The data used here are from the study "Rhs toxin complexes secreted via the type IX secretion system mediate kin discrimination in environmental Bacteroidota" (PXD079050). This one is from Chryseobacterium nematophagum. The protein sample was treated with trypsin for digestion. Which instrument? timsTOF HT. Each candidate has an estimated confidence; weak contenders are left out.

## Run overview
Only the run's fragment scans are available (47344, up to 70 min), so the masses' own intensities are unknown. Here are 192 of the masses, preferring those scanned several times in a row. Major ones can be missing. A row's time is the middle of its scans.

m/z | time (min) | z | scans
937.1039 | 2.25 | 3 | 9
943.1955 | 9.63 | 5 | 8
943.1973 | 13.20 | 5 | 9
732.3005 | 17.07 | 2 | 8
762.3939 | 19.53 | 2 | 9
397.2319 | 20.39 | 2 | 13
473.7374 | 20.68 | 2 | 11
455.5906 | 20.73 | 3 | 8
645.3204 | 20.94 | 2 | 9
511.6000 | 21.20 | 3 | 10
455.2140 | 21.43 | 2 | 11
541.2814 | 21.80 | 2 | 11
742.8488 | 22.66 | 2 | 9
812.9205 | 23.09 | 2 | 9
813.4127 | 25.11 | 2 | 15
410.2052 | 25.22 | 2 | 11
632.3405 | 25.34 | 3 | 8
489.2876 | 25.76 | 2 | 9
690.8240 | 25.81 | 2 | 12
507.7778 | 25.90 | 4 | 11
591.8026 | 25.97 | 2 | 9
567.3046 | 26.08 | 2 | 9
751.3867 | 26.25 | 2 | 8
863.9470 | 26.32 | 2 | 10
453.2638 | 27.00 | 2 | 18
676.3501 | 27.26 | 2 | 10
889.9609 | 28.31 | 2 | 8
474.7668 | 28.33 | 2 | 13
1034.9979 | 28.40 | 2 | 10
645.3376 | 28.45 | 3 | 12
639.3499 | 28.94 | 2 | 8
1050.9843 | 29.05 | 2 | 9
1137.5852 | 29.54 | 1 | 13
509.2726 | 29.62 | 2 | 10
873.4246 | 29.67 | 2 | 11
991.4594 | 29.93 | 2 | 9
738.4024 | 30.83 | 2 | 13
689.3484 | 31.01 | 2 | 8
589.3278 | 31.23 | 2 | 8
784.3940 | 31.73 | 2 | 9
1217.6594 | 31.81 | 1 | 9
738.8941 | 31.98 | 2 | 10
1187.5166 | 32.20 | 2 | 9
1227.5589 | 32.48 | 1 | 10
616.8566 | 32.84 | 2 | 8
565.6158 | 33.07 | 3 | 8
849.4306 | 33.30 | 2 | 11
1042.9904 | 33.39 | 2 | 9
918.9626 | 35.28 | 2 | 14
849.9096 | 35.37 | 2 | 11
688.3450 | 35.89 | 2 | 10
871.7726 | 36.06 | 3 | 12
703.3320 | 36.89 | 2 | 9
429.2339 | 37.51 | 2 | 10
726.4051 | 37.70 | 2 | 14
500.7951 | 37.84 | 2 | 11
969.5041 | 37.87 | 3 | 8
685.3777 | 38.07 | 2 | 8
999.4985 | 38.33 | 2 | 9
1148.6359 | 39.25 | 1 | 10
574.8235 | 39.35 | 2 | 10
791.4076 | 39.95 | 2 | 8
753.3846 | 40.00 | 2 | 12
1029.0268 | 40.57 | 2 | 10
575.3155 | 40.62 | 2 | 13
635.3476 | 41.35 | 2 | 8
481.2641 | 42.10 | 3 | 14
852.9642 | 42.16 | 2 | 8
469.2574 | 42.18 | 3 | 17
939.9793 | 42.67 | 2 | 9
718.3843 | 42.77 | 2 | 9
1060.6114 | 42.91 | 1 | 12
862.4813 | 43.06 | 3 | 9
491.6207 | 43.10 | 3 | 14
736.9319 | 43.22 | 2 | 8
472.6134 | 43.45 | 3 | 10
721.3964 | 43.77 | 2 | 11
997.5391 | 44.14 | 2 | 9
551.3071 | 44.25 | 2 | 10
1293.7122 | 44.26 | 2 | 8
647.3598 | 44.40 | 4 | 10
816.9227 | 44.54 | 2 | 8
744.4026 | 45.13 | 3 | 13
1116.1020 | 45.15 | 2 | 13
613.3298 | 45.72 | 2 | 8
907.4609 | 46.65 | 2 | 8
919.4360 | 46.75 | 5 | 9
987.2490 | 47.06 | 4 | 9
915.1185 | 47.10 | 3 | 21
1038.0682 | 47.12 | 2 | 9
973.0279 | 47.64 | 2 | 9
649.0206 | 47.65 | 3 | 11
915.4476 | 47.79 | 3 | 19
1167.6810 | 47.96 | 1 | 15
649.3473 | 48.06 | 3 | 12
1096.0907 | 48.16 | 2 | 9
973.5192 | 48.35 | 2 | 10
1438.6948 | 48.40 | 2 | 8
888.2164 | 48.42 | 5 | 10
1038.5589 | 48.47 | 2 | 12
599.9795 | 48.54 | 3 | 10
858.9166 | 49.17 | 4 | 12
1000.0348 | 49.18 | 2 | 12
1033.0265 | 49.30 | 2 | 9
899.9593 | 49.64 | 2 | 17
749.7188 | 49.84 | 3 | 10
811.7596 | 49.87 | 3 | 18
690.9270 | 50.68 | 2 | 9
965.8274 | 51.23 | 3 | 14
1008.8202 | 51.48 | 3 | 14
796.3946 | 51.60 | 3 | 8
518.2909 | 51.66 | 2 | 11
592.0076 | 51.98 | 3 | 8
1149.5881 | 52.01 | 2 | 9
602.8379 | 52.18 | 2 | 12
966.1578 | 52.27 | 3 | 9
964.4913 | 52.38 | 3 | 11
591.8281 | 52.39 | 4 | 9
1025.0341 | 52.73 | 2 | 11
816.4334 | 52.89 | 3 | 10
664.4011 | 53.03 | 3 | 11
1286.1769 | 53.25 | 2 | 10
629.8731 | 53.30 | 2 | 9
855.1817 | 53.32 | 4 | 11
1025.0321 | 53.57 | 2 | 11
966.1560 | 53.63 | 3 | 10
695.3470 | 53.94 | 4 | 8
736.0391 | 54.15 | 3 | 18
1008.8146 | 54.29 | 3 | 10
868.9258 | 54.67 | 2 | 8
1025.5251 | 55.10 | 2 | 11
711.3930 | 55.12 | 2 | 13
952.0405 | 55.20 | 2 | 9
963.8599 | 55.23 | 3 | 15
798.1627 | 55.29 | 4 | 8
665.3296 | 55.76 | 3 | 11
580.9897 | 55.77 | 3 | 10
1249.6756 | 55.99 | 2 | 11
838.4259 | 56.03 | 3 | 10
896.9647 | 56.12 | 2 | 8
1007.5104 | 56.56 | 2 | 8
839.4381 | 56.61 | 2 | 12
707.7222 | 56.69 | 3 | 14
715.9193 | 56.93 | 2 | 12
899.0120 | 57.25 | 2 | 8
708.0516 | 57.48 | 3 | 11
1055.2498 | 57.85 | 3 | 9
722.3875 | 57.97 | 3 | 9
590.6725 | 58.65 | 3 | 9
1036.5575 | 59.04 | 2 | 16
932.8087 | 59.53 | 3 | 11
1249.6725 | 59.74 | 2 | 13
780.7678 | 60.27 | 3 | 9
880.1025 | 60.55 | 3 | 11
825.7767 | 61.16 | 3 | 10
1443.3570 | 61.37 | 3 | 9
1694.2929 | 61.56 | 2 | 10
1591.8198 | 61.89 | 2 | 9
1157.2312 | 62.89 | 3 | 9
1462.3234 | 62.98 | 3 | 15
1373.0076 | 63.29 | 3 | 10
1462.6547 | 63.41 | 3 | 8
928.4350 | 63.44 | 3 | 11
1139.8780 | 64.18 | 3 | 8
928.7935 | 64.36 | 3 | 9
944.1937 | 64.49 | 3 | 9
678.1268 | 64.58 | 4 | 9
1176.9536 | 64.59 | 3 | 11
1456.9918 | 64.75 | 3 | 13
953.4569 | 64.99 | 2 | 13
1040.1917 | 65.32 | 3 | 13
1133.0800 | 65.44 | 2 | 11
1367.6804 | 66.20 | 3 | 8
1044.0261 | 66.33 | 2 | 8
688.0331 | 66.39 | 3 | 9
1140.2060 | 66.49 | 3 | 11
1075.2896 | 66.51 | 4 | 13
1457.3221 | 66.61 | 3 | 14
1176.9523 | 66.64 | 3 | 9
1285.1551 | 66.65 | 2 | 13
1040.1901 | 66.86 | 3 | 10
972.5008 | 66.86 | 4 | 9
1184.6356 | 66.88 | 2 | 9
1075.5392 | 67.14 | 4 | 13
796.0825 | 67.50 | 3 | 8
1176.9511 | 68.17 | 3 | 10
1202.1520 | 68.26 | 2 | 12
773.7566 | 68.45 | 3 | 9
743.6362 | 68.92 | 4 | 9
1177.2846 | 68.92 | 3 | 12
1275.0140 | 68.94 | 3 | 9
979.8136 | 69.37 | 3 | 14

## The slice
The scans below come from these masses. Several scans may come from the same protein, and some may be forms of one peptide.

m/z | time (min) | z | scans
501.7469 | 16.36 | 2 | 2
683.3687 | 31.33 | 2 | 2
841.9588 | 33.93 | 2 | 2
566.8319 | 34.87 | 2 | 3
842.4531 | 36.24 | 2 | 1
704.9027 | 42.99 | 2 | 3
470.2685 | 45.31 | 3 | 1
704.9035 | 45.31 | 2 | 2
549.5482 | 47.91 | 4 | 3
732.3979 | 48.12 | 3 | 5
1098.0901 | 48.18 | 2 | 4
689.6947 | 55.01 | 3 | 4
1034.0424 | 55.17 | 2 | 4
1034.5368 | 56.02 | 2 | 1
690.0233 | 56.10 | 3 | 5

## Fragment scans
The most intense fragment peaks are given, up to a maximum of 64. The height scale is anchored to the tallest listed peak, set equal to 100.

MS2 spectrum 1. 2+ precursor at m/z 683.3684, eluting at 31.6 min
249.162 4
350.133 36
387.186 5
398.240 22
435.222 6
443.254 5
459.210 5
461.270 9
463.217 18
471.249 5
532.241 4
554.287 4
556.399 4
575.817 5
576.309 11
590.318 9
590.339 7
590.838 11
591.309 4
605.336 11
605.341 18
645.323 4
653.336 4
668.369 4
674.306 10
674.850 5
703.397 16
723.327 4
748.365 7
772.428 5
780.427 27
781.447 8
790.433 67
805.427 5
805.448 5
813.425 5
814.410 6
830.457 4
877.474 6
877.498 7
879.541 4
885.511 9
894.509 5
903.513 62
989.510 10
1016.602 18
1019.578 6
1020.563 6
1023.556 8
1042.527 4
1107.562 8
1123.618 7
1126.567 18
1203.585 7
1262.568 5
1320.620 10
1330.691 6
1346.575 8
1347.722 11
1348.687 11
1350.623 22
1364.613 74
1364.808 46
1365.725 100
Proposed peptide: GEYIISIEEKGK
Confidence: very high
Source protein: T9SS C-terminal target domain-containing protein (D1632_15930, A0A3M7L8W7)
Interpreted peaks: b3 at 350.133, int. EEK at 387.186, a4 at 435.222, y4-H2O at 443.254, int. SIEE at 459.210, y4 at 461.270, b4 at 463.217, b5 at 576.309, y5 at 590.318, y10++ at 590.339, b6-H2O at 645.323, prec-NH3++ at 674.850, y6 at 703.397, y7-H2O at 772.428, y7 at 790.433, y8-H2O at 885.511, y8 at 903.513, y9 at 1016.602, prec at 1365.725

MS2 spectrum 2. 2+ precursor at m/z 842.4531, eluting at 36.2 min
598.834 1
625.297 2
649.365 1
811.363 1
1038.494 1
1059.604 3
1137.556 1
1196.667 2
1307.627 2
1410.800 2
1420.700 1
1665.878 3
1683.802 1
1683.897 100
Proposed peptide: SGEITHGQ(deam)INVSTLVK
Confidence: high
Source protein: T9SS C-terminal target domain-containing protein (D1632_15930, A0A3M7L8W7)
Interpreted peaks: y11++ at 598.834, b6 at 625.297, y12++ at 649.365, b8 at 811.363, b10 at 1038.494, y10 at 1059.604, b11 at 1137.556, y11 at 1196.667, b13-H2O at 1307.627, y13 at 1410.800, b14-H2O at 1420.700, prec at 1683.897

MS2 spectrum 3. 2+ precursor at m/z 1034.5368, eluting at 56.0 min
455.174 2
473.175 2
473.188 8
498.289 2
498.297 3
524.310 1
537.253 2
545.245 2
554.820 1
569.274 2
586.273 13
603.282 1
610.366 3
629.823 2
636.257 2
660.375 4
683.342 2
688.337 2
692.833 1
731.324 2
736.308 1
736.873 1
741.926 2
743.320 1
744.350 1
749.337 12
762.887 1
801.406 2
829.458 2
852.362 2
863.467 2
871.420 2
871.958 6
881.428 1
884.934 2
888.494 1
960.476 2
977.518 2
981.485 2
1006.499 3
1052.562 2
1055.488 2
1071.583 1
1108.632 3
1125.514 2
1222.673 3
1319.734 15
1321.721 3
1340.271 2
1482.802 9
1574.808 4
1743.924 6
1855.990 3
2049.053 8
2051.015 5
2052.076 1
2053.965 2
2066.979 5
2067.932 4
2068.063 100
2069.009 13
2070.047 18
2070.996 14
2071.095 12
Proposed peptide: DDIQ(deam)LYPNPVSDVLHITK
Confidence: high
Source protein: T9SS C-terminal target domain-containing protein (D1632_15930, A0A3M7L8W7)
Interpreted peaks: b4-H2O at 455.174, b4 at 473.188, y4 at 498.297, y10++ at 554.820, b5 at 586.273, y12++ at 660.375, b6-H2O at 731.324, b6 at 749.337, y10 at 1108.632, y11 at 1222.673, y12 at 1319.734, y13 at 1482.802, prec at 2068.063

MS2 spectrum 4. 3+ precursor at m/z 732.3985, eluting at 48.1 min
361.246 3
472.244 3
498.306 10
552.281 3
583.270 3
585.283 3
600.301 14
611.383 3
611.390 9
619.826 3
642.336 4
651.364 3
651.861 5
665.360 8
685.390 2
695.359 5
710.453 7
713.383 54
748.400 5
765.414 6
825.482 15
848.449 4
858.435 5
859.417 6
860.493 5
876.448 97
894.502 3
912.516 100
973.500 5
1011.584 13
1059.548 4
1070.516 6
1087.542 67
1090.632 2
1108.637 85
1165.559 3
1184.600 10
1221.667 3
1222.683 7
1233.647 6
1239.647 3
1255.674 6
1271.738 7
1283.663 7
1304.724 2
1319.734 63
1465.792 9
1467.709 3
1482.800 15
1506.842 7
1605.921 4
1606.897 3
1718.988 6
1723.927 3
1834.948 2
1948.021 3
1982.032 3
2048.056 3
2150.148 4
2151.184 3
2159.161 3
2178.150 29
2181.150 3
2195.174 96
Compared with scan 3, this peptide measures about 127.11 Da heavier. Recurring here: scan 3's y4, y10, y11, y12 and y13. Moved by the same mass: that scan's b4 to 600.301 (b5 here), b5 to 713.383 (b6 here), b6 to 876.448 (b7 here).
Proposed peptide: KDDIQLYPNPVSDVLHITK
Confidence: very high
Source protein: T9SS C-terminal target domain-containing protein (D1632_15930, A0A3M7L8W7)
Interpreted peaks: y3 at 361.246, b4 at 472.244, y4 at 498.306, b5-NH3 at 583.270, b5 at 600.301, y5 at 611.390, b11++ at 642.336, y12-H2O++ at 651.364, y12-NH3++ at 651.861, a6 at 685.390, y6 at 710.453, b6 at 713.383, y7 at 825.482, a7 at 848.449, b7-H2O at 858.435, b7-NH3 at 859.417, b7 at 876.448, y8-H2O at 894.502, y8 at 912.516, b8 at 973.500, y9 at 1011.584, a9 at 1059.548, b9-NH3 at 1070.516, b9 at 1087.542, y10-H2O at 1090.632, y10 at 1108.637, b10 at 1184.600, y11 at 1222.683, a11 at 1255.674, b11 at 1283.663, y12 at 1319.734, b13-H2O at 1467.709, y13 at 1482.800, y15 at 1723.927, b16 at 1834.948, b17 at 1948.021, prec at 2195.174

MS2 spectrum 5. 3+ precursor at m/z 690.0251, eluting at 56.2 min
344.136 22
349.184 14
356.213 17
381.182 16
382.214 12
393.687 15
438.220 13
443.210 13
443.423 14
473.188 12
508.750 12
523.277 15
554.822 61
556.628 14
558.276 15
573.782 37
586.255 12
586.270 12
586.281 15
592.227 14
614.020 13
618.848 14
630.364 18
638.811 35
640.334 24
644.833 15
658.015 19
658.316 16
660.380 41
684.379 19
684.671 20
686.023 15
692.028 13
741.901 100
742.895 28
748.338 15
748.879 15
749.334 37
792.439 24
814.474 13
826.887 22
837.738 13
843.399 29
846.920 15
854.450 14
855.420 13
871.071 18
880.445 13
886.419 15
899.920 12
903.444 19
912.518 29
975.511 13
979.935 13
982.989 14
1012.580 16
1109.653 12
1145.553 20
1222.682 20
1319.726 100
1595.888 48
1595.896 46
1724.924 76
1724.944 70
The same neutral mass as scan 3, in a different charge state and at about the same time. Recurring here: scan 3's b4, b5, b6, y10++, y11, y12 and y12++.
Proposed peptide: DDIQ(deam)LYPNPVSDVLHITK
Confidence: moderate
Source protein: T9SS C-terminal target domain-containing protein (D1632_15930, A0A3M7L8W7), if the peptide is right
Interpreted peaks: b4 at 473.188, y10++ at 554.822, a5 at 558.276, b5 at 586.270, y12++ at 660.380, y13++ at 741.901, b6 at 749.334, y15-NH3++ at 854.450, y8 at 912.518, y11 at 1222.682, y12 at 1319.726, y14 at 1595.888, y15 at 1724.924

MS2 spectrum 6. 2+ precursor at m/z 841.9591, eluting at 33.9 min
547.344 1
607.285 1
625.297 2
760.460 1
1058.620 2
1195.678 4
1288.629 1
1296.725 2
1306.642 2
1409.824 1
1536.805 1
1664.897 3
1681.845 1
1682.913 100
Against scan 2, this peptide measures about 0.99 Da lighter. Recurring here: scan 2's b6. Moved by the same mass: scan 2's y10 to 1058.620, y11 to 1195.678, y13 to 1409.824.
Proposed peptide: SGEITHGQINVSTLVK
Confidence: high
Source protein: T9SS C-terminal target domain-containing protein (D1632_15930, A0A3M7L8W7)
Interpreted peaks: y5 at 547.344, b6-H2O at 607.285, b6 at 625.297, y7 at 760.460, y10 at 1058.620, y11 at 1195.678, y12 at 1296.725, b13-H2O at 1306.642, y13 at 1409.824, b15 at 1536.805, prec at 1682.913

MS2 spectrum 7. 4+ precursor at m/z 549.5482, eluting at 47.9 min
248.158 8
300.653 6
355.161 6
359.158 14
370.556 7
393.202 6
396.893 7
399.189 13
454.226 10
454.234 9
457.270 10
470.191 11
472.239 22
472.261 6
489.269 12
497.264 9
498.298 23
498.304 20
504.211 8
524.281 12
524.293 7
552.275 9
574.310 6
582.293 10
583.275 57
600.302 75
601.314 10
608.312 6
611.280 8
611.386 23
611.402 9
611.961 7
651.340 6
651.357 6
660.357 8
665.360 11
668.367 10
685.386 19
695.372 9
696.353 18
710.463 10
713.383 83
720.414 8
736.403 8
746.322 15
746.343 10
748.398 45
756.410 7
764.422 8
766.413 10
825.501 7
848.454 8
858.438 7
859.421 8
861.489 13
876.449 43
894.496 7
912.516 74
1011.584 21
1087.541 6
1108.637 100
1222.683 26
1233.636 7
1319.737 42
Same neutral mass as scan 4, in a different charge state and at about the same time. The peaks in common include scan 4's y4, y5, y6, y8, y9, y10, y11 and y12.
Proposed peptide: KDDIQLYPNPVSDVLHITK
Confidence: very high
Source protein: T9SS C-terminal target domain-containing protein (D1632_15930, A0A3M7L8W7)
Interpreted peaks: y2 at 248.158, b5++ at 300.653, b3 at 359.158, int. PVSD at 399.189, b4-H2O at 454.226, b4 at 472.239, y4 at 498.304, b5-H2O at 582.293, b5-NH3 at 583.275, b5 at 600.302, y5 at 611.386, y17+++ at 651.357, a6 at 685.386, b6-H2O at 695.372, b6-NH3 at 696.353, y6 at 710.463, b6 at 713.383, a7 at 848.454, b7-H2O at 858.438, b7-NH3 at 859.421, b7 at 876.449, y8-H2O at 894.496, y8 at 912.516, y9 at 1011.584, b9 at 1087.541, y10 at 1108.637, y11 at 1222.683, y12 at 1319.737

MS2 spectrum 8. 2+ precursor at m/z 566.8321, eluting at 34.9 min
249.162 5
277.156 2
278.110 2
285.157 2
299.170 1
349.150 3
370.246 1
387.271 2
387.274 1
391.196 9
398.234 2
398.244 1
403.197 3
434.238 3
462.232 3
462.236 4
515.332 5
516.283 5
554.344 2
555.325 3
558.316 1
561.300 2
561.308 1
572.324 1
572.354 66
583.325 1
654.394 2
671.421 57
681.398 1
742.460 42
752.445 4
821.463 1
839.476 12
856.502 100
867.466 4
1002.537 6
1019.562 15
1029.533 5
Proposed peptide: LYNAVGQLVR
Confidence: very high
Source protein: T9SS C-terminal target domain-containing protein (D1632_15930, A0A3M7L8W7)
Interpreted peaks: a2 at 249.162, b2 at 277.156, int. NAV at 285.157, int. GQL at 299.170, int. YNA at 349.150, y3-NH3 at 370.246, y3 at 387.271, b3 at 391.196, a4 at 434.238, b4 at 462.236, y4 at 515.332, y5-NH3 at 555.325, prec-NH3++ at 558.316, b5 at 561.300, y5 at 572.354, y6-NH3 at 654.394, y6 at 671.421, y7 at 742.460, y8-NH3 at 839.476, y8 at 856.502, y9-NH3 at 1002.537, y9 at 1019.562

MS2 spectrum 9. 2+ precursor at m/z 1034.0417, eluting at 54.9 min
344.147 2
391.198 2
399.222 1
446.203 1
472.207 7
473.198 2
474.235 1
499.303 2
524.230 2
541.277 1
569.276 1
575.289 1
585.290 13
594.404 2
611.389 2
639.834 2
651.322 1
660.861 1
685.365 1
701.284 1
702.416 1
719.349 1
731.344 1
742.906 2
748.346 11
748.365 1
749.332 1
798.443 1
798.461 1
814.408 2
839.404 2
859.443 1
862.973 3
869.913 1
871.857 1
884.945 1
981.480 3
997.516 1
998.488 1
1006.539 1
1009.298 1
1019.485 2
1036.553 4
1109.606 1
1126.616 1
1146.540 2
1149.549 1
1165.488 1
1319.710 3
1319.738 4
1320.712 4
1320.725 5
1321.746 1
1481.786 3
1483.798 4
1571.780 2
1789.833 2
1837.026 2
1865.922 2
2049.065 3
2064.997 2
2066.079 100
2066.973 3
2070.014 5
Relative to scan 3, the neutral mass is about 0.99 Da lighter. The peaks in common include that scan's y12. Shifted by that mass: scan 3's b4 to 472.207, b5 to 585.290, b6 to 748.346.
Proposed peptide: DDIQLYPNPVSDVLHITK
Confidence: high
Source protein: T9SS C-terminal target domain-containing protein (D1632_15930, A0A3M7L8W7)
Interpreted peaks: b3 at 344.147, b4 at 472.207, b5 at 585.290, y5 at 611.389, b6 at 748.346, y14++ at 798.443, y12 at 1319.738, y16 at 1837.026

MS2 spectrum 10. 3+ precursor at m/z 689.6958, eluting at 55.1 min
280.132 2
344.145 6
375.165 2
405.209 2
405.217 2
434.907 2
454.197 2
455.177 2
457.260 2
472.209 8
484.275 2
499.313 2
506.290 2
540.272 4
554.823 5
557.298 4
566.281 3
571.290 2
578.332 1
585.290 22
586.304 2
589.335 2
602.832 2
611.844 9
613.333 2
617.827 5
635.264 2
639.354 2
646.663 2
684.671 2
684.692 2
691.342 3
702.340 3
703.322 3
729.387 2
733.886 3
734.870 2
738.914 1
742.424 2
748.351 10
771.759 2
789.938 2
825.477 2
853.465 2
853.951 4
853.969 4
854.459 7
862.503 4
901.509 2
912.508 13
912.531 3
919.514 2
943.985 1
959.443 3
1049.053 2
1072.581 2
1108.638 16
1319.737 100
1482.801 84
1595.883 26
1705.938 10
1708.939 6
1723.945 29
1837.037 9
The same neutral mass as scan 9, at another charge and at about the same time. Shared peaks include that scan's b3, b4, b5, b6, y12 and y16.
Proposed peptide: DDIQLYPNPVSDVLHITK
Confidence: very high
Source protein: T9SS C-terminal target domain-containing protein (D1632_15930, A0A3M7L8W7)
Interpreted peaks: b3 at 344.145, int. YPN at 375.165, int. QLY at 405.217, b4-H2O at 454.197, b4-NH3 at 455.177, b4 at 472.209, y9++ at 506.290, y10++ at 554.823, a5 at 557.298, b5 at 585.290, y11-H2O++ at 602.832, y11++ at 611.844, b6 at 748.351, y14-NH3++ at 789.938, y7 at 825.477, y15-H2O++ at 853.465, y15-NH3++ at 853.951, y15-H2O++ M+1 at 853.969, y15-NH3++ M+1 at 854.459, y8 at 912.508, b8 at 959.443, y10 at 1108.638, y12 at 1319.737, y13 at 1482.801, y14 at 1595.883, y15-H2O at 1705.938, y15 at 1723.945, y16 at 1837.037

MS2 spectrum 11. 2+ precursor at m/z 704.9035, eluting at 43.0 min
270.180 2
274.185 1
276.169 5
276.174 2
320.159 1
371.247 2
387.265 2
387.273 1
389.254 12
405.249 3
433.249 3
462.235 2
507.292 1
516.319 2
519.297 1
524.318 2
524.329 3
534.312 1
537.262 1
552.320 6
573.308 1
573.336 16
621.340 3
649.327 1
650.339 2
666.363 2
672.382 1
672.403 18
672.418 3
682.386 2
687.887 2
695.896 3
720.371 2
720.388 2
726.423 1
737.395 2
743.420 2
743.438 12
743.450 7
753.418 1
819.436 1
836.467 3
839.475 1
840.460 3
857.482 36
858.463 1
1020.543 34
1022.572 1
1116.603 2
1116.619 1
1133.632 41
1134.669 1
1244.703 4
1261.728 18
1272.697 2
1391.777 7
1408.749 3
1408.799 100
Proposed peptide: FKLYNAVGQ(deam)LVR
Confidence: very high
Source protein: T9SS C-terminal target domain-containing protein (D1632_15930, A0A3M7L8W7)
Interpreted peaks: y2 at 274.185, b2 at 276.169, b3-H2O at 371.247, y3 at 387.273, b3 at 389.254, int. KLY at 405.249, int. LYNA at 462.235, y4 at 516.319, b4-H2O at 534.312, b4 at 552.320, y5 at 573.336, b5-NH3 at 649.327, b5 at 666.363, y6 at 672.403, prec-H2O++ at 695.896, b6-NH3 at 720.371, y7-NH3 at 726.423, b6 at 737.395, y7 at 743.438, b7-NH3 at 819.436, b7 at 836.467, y8-NH3 at 840.460, y8 at 857.482, y9 at 1020.543, y10-NH3 at 1116.603, y10 at 1133.632, y11-NH3 at 1244.703, y11 at 1261.728, prec at 1408.799

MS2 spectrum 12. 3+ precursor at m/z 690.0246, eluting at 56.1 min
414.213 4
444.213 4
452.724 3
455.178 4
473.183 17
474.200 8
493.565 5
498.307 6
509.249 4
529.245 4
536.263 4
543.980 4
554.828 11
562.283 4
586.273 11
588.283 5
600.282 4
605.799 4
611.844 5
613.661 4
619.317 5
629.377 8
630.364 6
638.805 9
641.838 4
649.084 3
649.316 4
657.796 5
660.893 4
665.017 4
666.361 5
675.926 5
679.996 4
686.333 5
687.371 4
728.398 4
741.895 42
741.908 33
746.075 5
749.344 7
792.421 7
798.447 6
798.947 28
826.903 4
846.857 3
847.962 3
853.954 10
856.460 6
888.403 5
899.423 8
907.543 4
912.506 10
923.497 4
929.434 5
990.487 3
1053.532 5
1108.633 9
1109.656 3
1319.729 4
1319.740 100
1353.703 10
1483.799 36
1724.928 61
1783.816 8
Same neutral mass as scan 3, at another charge and at about the same time. The peaks in common include scan 3's b4, b5, b6, y4, y10, y10++ and y12.
Proposed peptide: DDIQ(deam)LYPNPVSDVLHITK
Confidence: high
Source protein: T9SS C-terminal target domain-containing protein (D1632_15930, A0A3M7L8W7)
Interpreted peaks: b4-H2O at 455.178, b4 at 473.183, y4 at 498.307, y10++ at 554.828, b5 at 586.273, y11++ at 611.844, y13++ at 741.895, b6 at 749.344, y14++ at 798.447, y15-H2O++ at 853.954, y8 at 912.506, y10 at 1108.633, y12 at 1319.729, y15 at 1724.928

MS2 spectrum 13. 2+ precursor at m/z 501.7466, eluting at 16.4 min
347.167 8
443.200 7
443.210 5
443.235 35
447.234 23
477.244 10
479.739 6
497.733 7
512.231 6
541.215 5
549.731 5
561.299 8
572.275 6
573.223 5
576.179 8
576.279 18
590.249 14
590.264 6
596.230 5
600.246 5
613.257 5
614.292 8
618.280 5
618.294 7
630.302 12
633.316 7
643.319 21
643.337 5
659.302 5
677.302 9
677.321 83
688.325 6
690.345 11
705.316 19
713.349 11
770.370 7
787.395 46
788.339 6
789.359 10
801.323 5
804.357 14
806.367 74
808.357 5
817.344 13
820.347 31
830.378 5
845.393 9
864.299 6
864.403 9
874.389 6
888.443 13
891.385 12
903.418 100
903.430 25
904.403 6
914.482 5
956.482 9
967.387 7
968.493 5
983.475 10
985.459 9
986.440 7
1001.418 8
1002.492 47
Proposed peptide: VPETESQGR
Confidence: very high
Source protein: Peptide chain release factor 1 (prfA, A0A3M7TDR1)
Interpreted peaks: y8-H2O++ at 443.210, y4 at 447.234, y5 at 576.279, y6-H2O at 659.302, y6 at 677.321, y7-H2O at 788.339, y7 at 806.367, y8 at 903.418, prec at 1002.492

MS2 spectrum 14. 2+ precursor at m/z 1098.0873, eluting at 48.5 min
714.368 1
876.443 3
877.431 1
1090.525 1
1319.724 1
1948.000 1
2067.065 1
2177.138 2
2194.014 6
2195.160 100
Same neutral mass as scan 4, in a different charge state and at about the same time. The peaks in common include that scan's b7, b17 and y12.
Proposed peptide: KDDIQLYPNPVSDVLHITK
Confidence: low
Source protein: T9SS C-terminal target domain-containing protein (D1632_15930, A0A3M7L8W7), if the peptide is right
Interpreted peaks: b7 at 876.443, y12 at 1319.724, b17 at 1948.000, y18 at 2067.065, prec at 2195.160

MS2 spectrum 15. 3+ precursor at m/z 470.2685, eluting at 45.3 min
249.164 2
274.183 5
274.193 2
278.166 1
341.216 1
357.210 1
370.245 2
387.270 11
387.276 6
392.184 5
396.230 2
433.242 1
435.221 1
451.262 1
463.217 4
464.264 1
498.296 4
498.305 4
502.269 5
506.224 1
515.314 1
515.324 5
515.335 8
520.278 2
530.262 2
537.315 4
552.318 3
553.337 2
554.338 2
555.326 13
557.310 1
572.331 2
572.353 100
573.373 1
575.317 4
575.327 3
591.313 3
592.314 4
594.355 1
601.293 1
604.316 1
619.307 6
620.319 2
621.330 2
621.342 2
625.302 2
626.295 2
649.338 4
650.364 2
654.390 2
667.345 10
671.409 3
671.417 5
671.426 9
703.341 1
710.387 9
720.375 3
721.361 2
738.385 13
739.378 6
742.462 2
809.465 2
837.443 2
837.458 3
Same neutral mass as scan 11, at another charge, but 2 min later. A modification may sit on another residue here, which would move the fragments between the two sites. Recurring here: that scan's b4, y2 and y3.
Proposed peptide: FKLYN(deam)AVGQLVR
Confidence: very high
Source protein: T9SS C-terminal target domain-containing protein (D1632_15930, A0A3M7L8W7)
Interpreted peaks: y2 at 274.183, y5-NH3++ at 278.166, int. QLV at 341.216, y3-NH3 at 370.245, y3 at 387.270, int. LYN(deam) at 392.184, int. LYN(deam)A at 463.217, prec-H2O+++ at 464.264, y4-NH3 at 498.305, y9-NH3++ at 502.269, y4 at 515.335, int. KLYN(deam) at 520.278, b4 at 552.318, y5-NH3 at 555.326, y5 at 572.353, b5-H2O at 649.338, y6-NH3 at 654.390, b5 at 667.345, y6 at 671.417, a6 at 710.387, b6-H2O at 720.375, b6-NH3 at 721.361, b6 at 738.385, y7 at 742.462, b7 at 837.443

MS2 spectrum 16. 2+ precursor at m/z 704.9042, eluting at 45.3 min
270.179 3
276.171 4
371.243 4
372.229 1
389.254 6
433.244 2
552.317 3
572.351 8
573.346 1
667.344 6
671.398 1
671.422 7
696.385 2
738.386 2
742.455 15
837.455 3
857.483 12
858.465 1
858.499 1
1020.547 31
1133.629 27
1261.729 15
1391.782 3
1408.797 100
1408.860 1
The same precursor as scan 11, but 2 min later. A modification may sit on another residue here, which would move the fragments between the two sites. Recurring here: scan 11's b2, b3, b4, y8, y9, y10 and y11.
Proposed peptide: FKLYN(deam)AVGQLVR
Confidence: very high
Source protein: T9SS C-terminal target domain-containing protein (D1632_15930, A0A3M7L8W7)
Interpreted peaks: b2 at 276.171, b3-H2O at 371.243, b3-NH3 at 372.229, b3 at 389.254, b4 at 552.317, y5 at 572.351, b5 at 667.344, y6 at 671.422, prec-NH3++ at 696.385, b6 at 738.386, y7 at 742.455, b7 at 837.455, y8 at 857.483, y9 at 1020.547, y10 at 1133.629, y11 at 1261.729, prec at 1408.797

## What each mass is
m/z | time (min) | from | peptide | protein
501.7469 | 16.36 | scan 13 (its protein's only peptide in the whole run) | VPETESQGR | prfA (rests on one peptide)
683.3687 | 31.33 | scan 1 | GEYIISIEEKGK | T9SS C-terminal target domain-containing protein (A0A3M7L8W7)
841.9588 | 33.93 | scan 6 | SGEITHGQINVSTLVK | T9SS C-terminal target domain-containing protein (A0A3M7L8W7)
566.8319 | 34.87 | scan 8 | LYNAVGQLVR | T9SS C-terminal target domain-containing protein (A0A3M7L8W7)
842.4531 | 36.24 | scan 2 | SGEITHGQ(deam)INVSTLVK | T9SS C-terminal target domain-containing protein (A0A3M7L8W7)
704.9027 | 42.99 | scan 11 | FKLYNAVGQ(deam)LVR | T9SS C-terminal target domain-containing protein (A0A3M7L8W7)
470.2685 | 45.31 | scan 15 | FKLYN(deam)AVGQLVR | T9SS C-terminal target domain-containing protein (A0A3M7L8W7)
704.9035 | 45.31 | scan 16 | FKLYN(deam)AVGQLVR | T9SS C-terminal target domain-containing protein (A0A3M7L8W7)
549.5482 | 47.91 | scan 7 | KDDIQLYPNPVSDVLHITK | T9SS C-terminal target domain-containing protein (A0A3M7L8W7)
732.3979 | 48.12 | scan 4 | KDDIQLYPNPVSDVLHITK | T9SS C-terminal target domain-containing protein (A0A3M7L8W7)
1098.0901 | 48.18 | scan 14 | KDDIQLYPNPVSDVLHITK (uncertain) | T9SS C-terminal target domain-containing protein (A0A3M7L8W7), if the peptide is right
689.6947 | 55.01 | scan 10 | DDIQLYPNPVSDVLHITK | T9SS C-terminal target domain-containing protein (A0A3M7L8W7)
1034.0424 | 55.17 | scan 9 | DDIQLYPNPVSDVLHITK | T9SS C-terminal target domain-containing protein (A0A3M7L8W7)
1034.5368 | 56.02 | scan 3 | DDIQ(deam)LYPNPVSDVLHITK | T9SS C-terminal target domain-containing protein (A0A3M7L8W7)
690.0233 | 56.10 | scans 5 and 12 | DDIQ(deam)LYPNPVSDVLHITK | T9SS C-terminal target domain-containing protein (A0A3M7L8W7)

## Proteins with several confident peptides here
- Scans 1, 2, 3, 4, 6, 7, 8, 9, 10, 11, 12, 15 and 16: 6 peptides of T9SS C-terminal target domain-containing protein (D1632_15930, A0A3M7L8W7). These scans cover residues 894-912 and 919-958 of its 968 residues. Scans 5 and 14 may belong here too.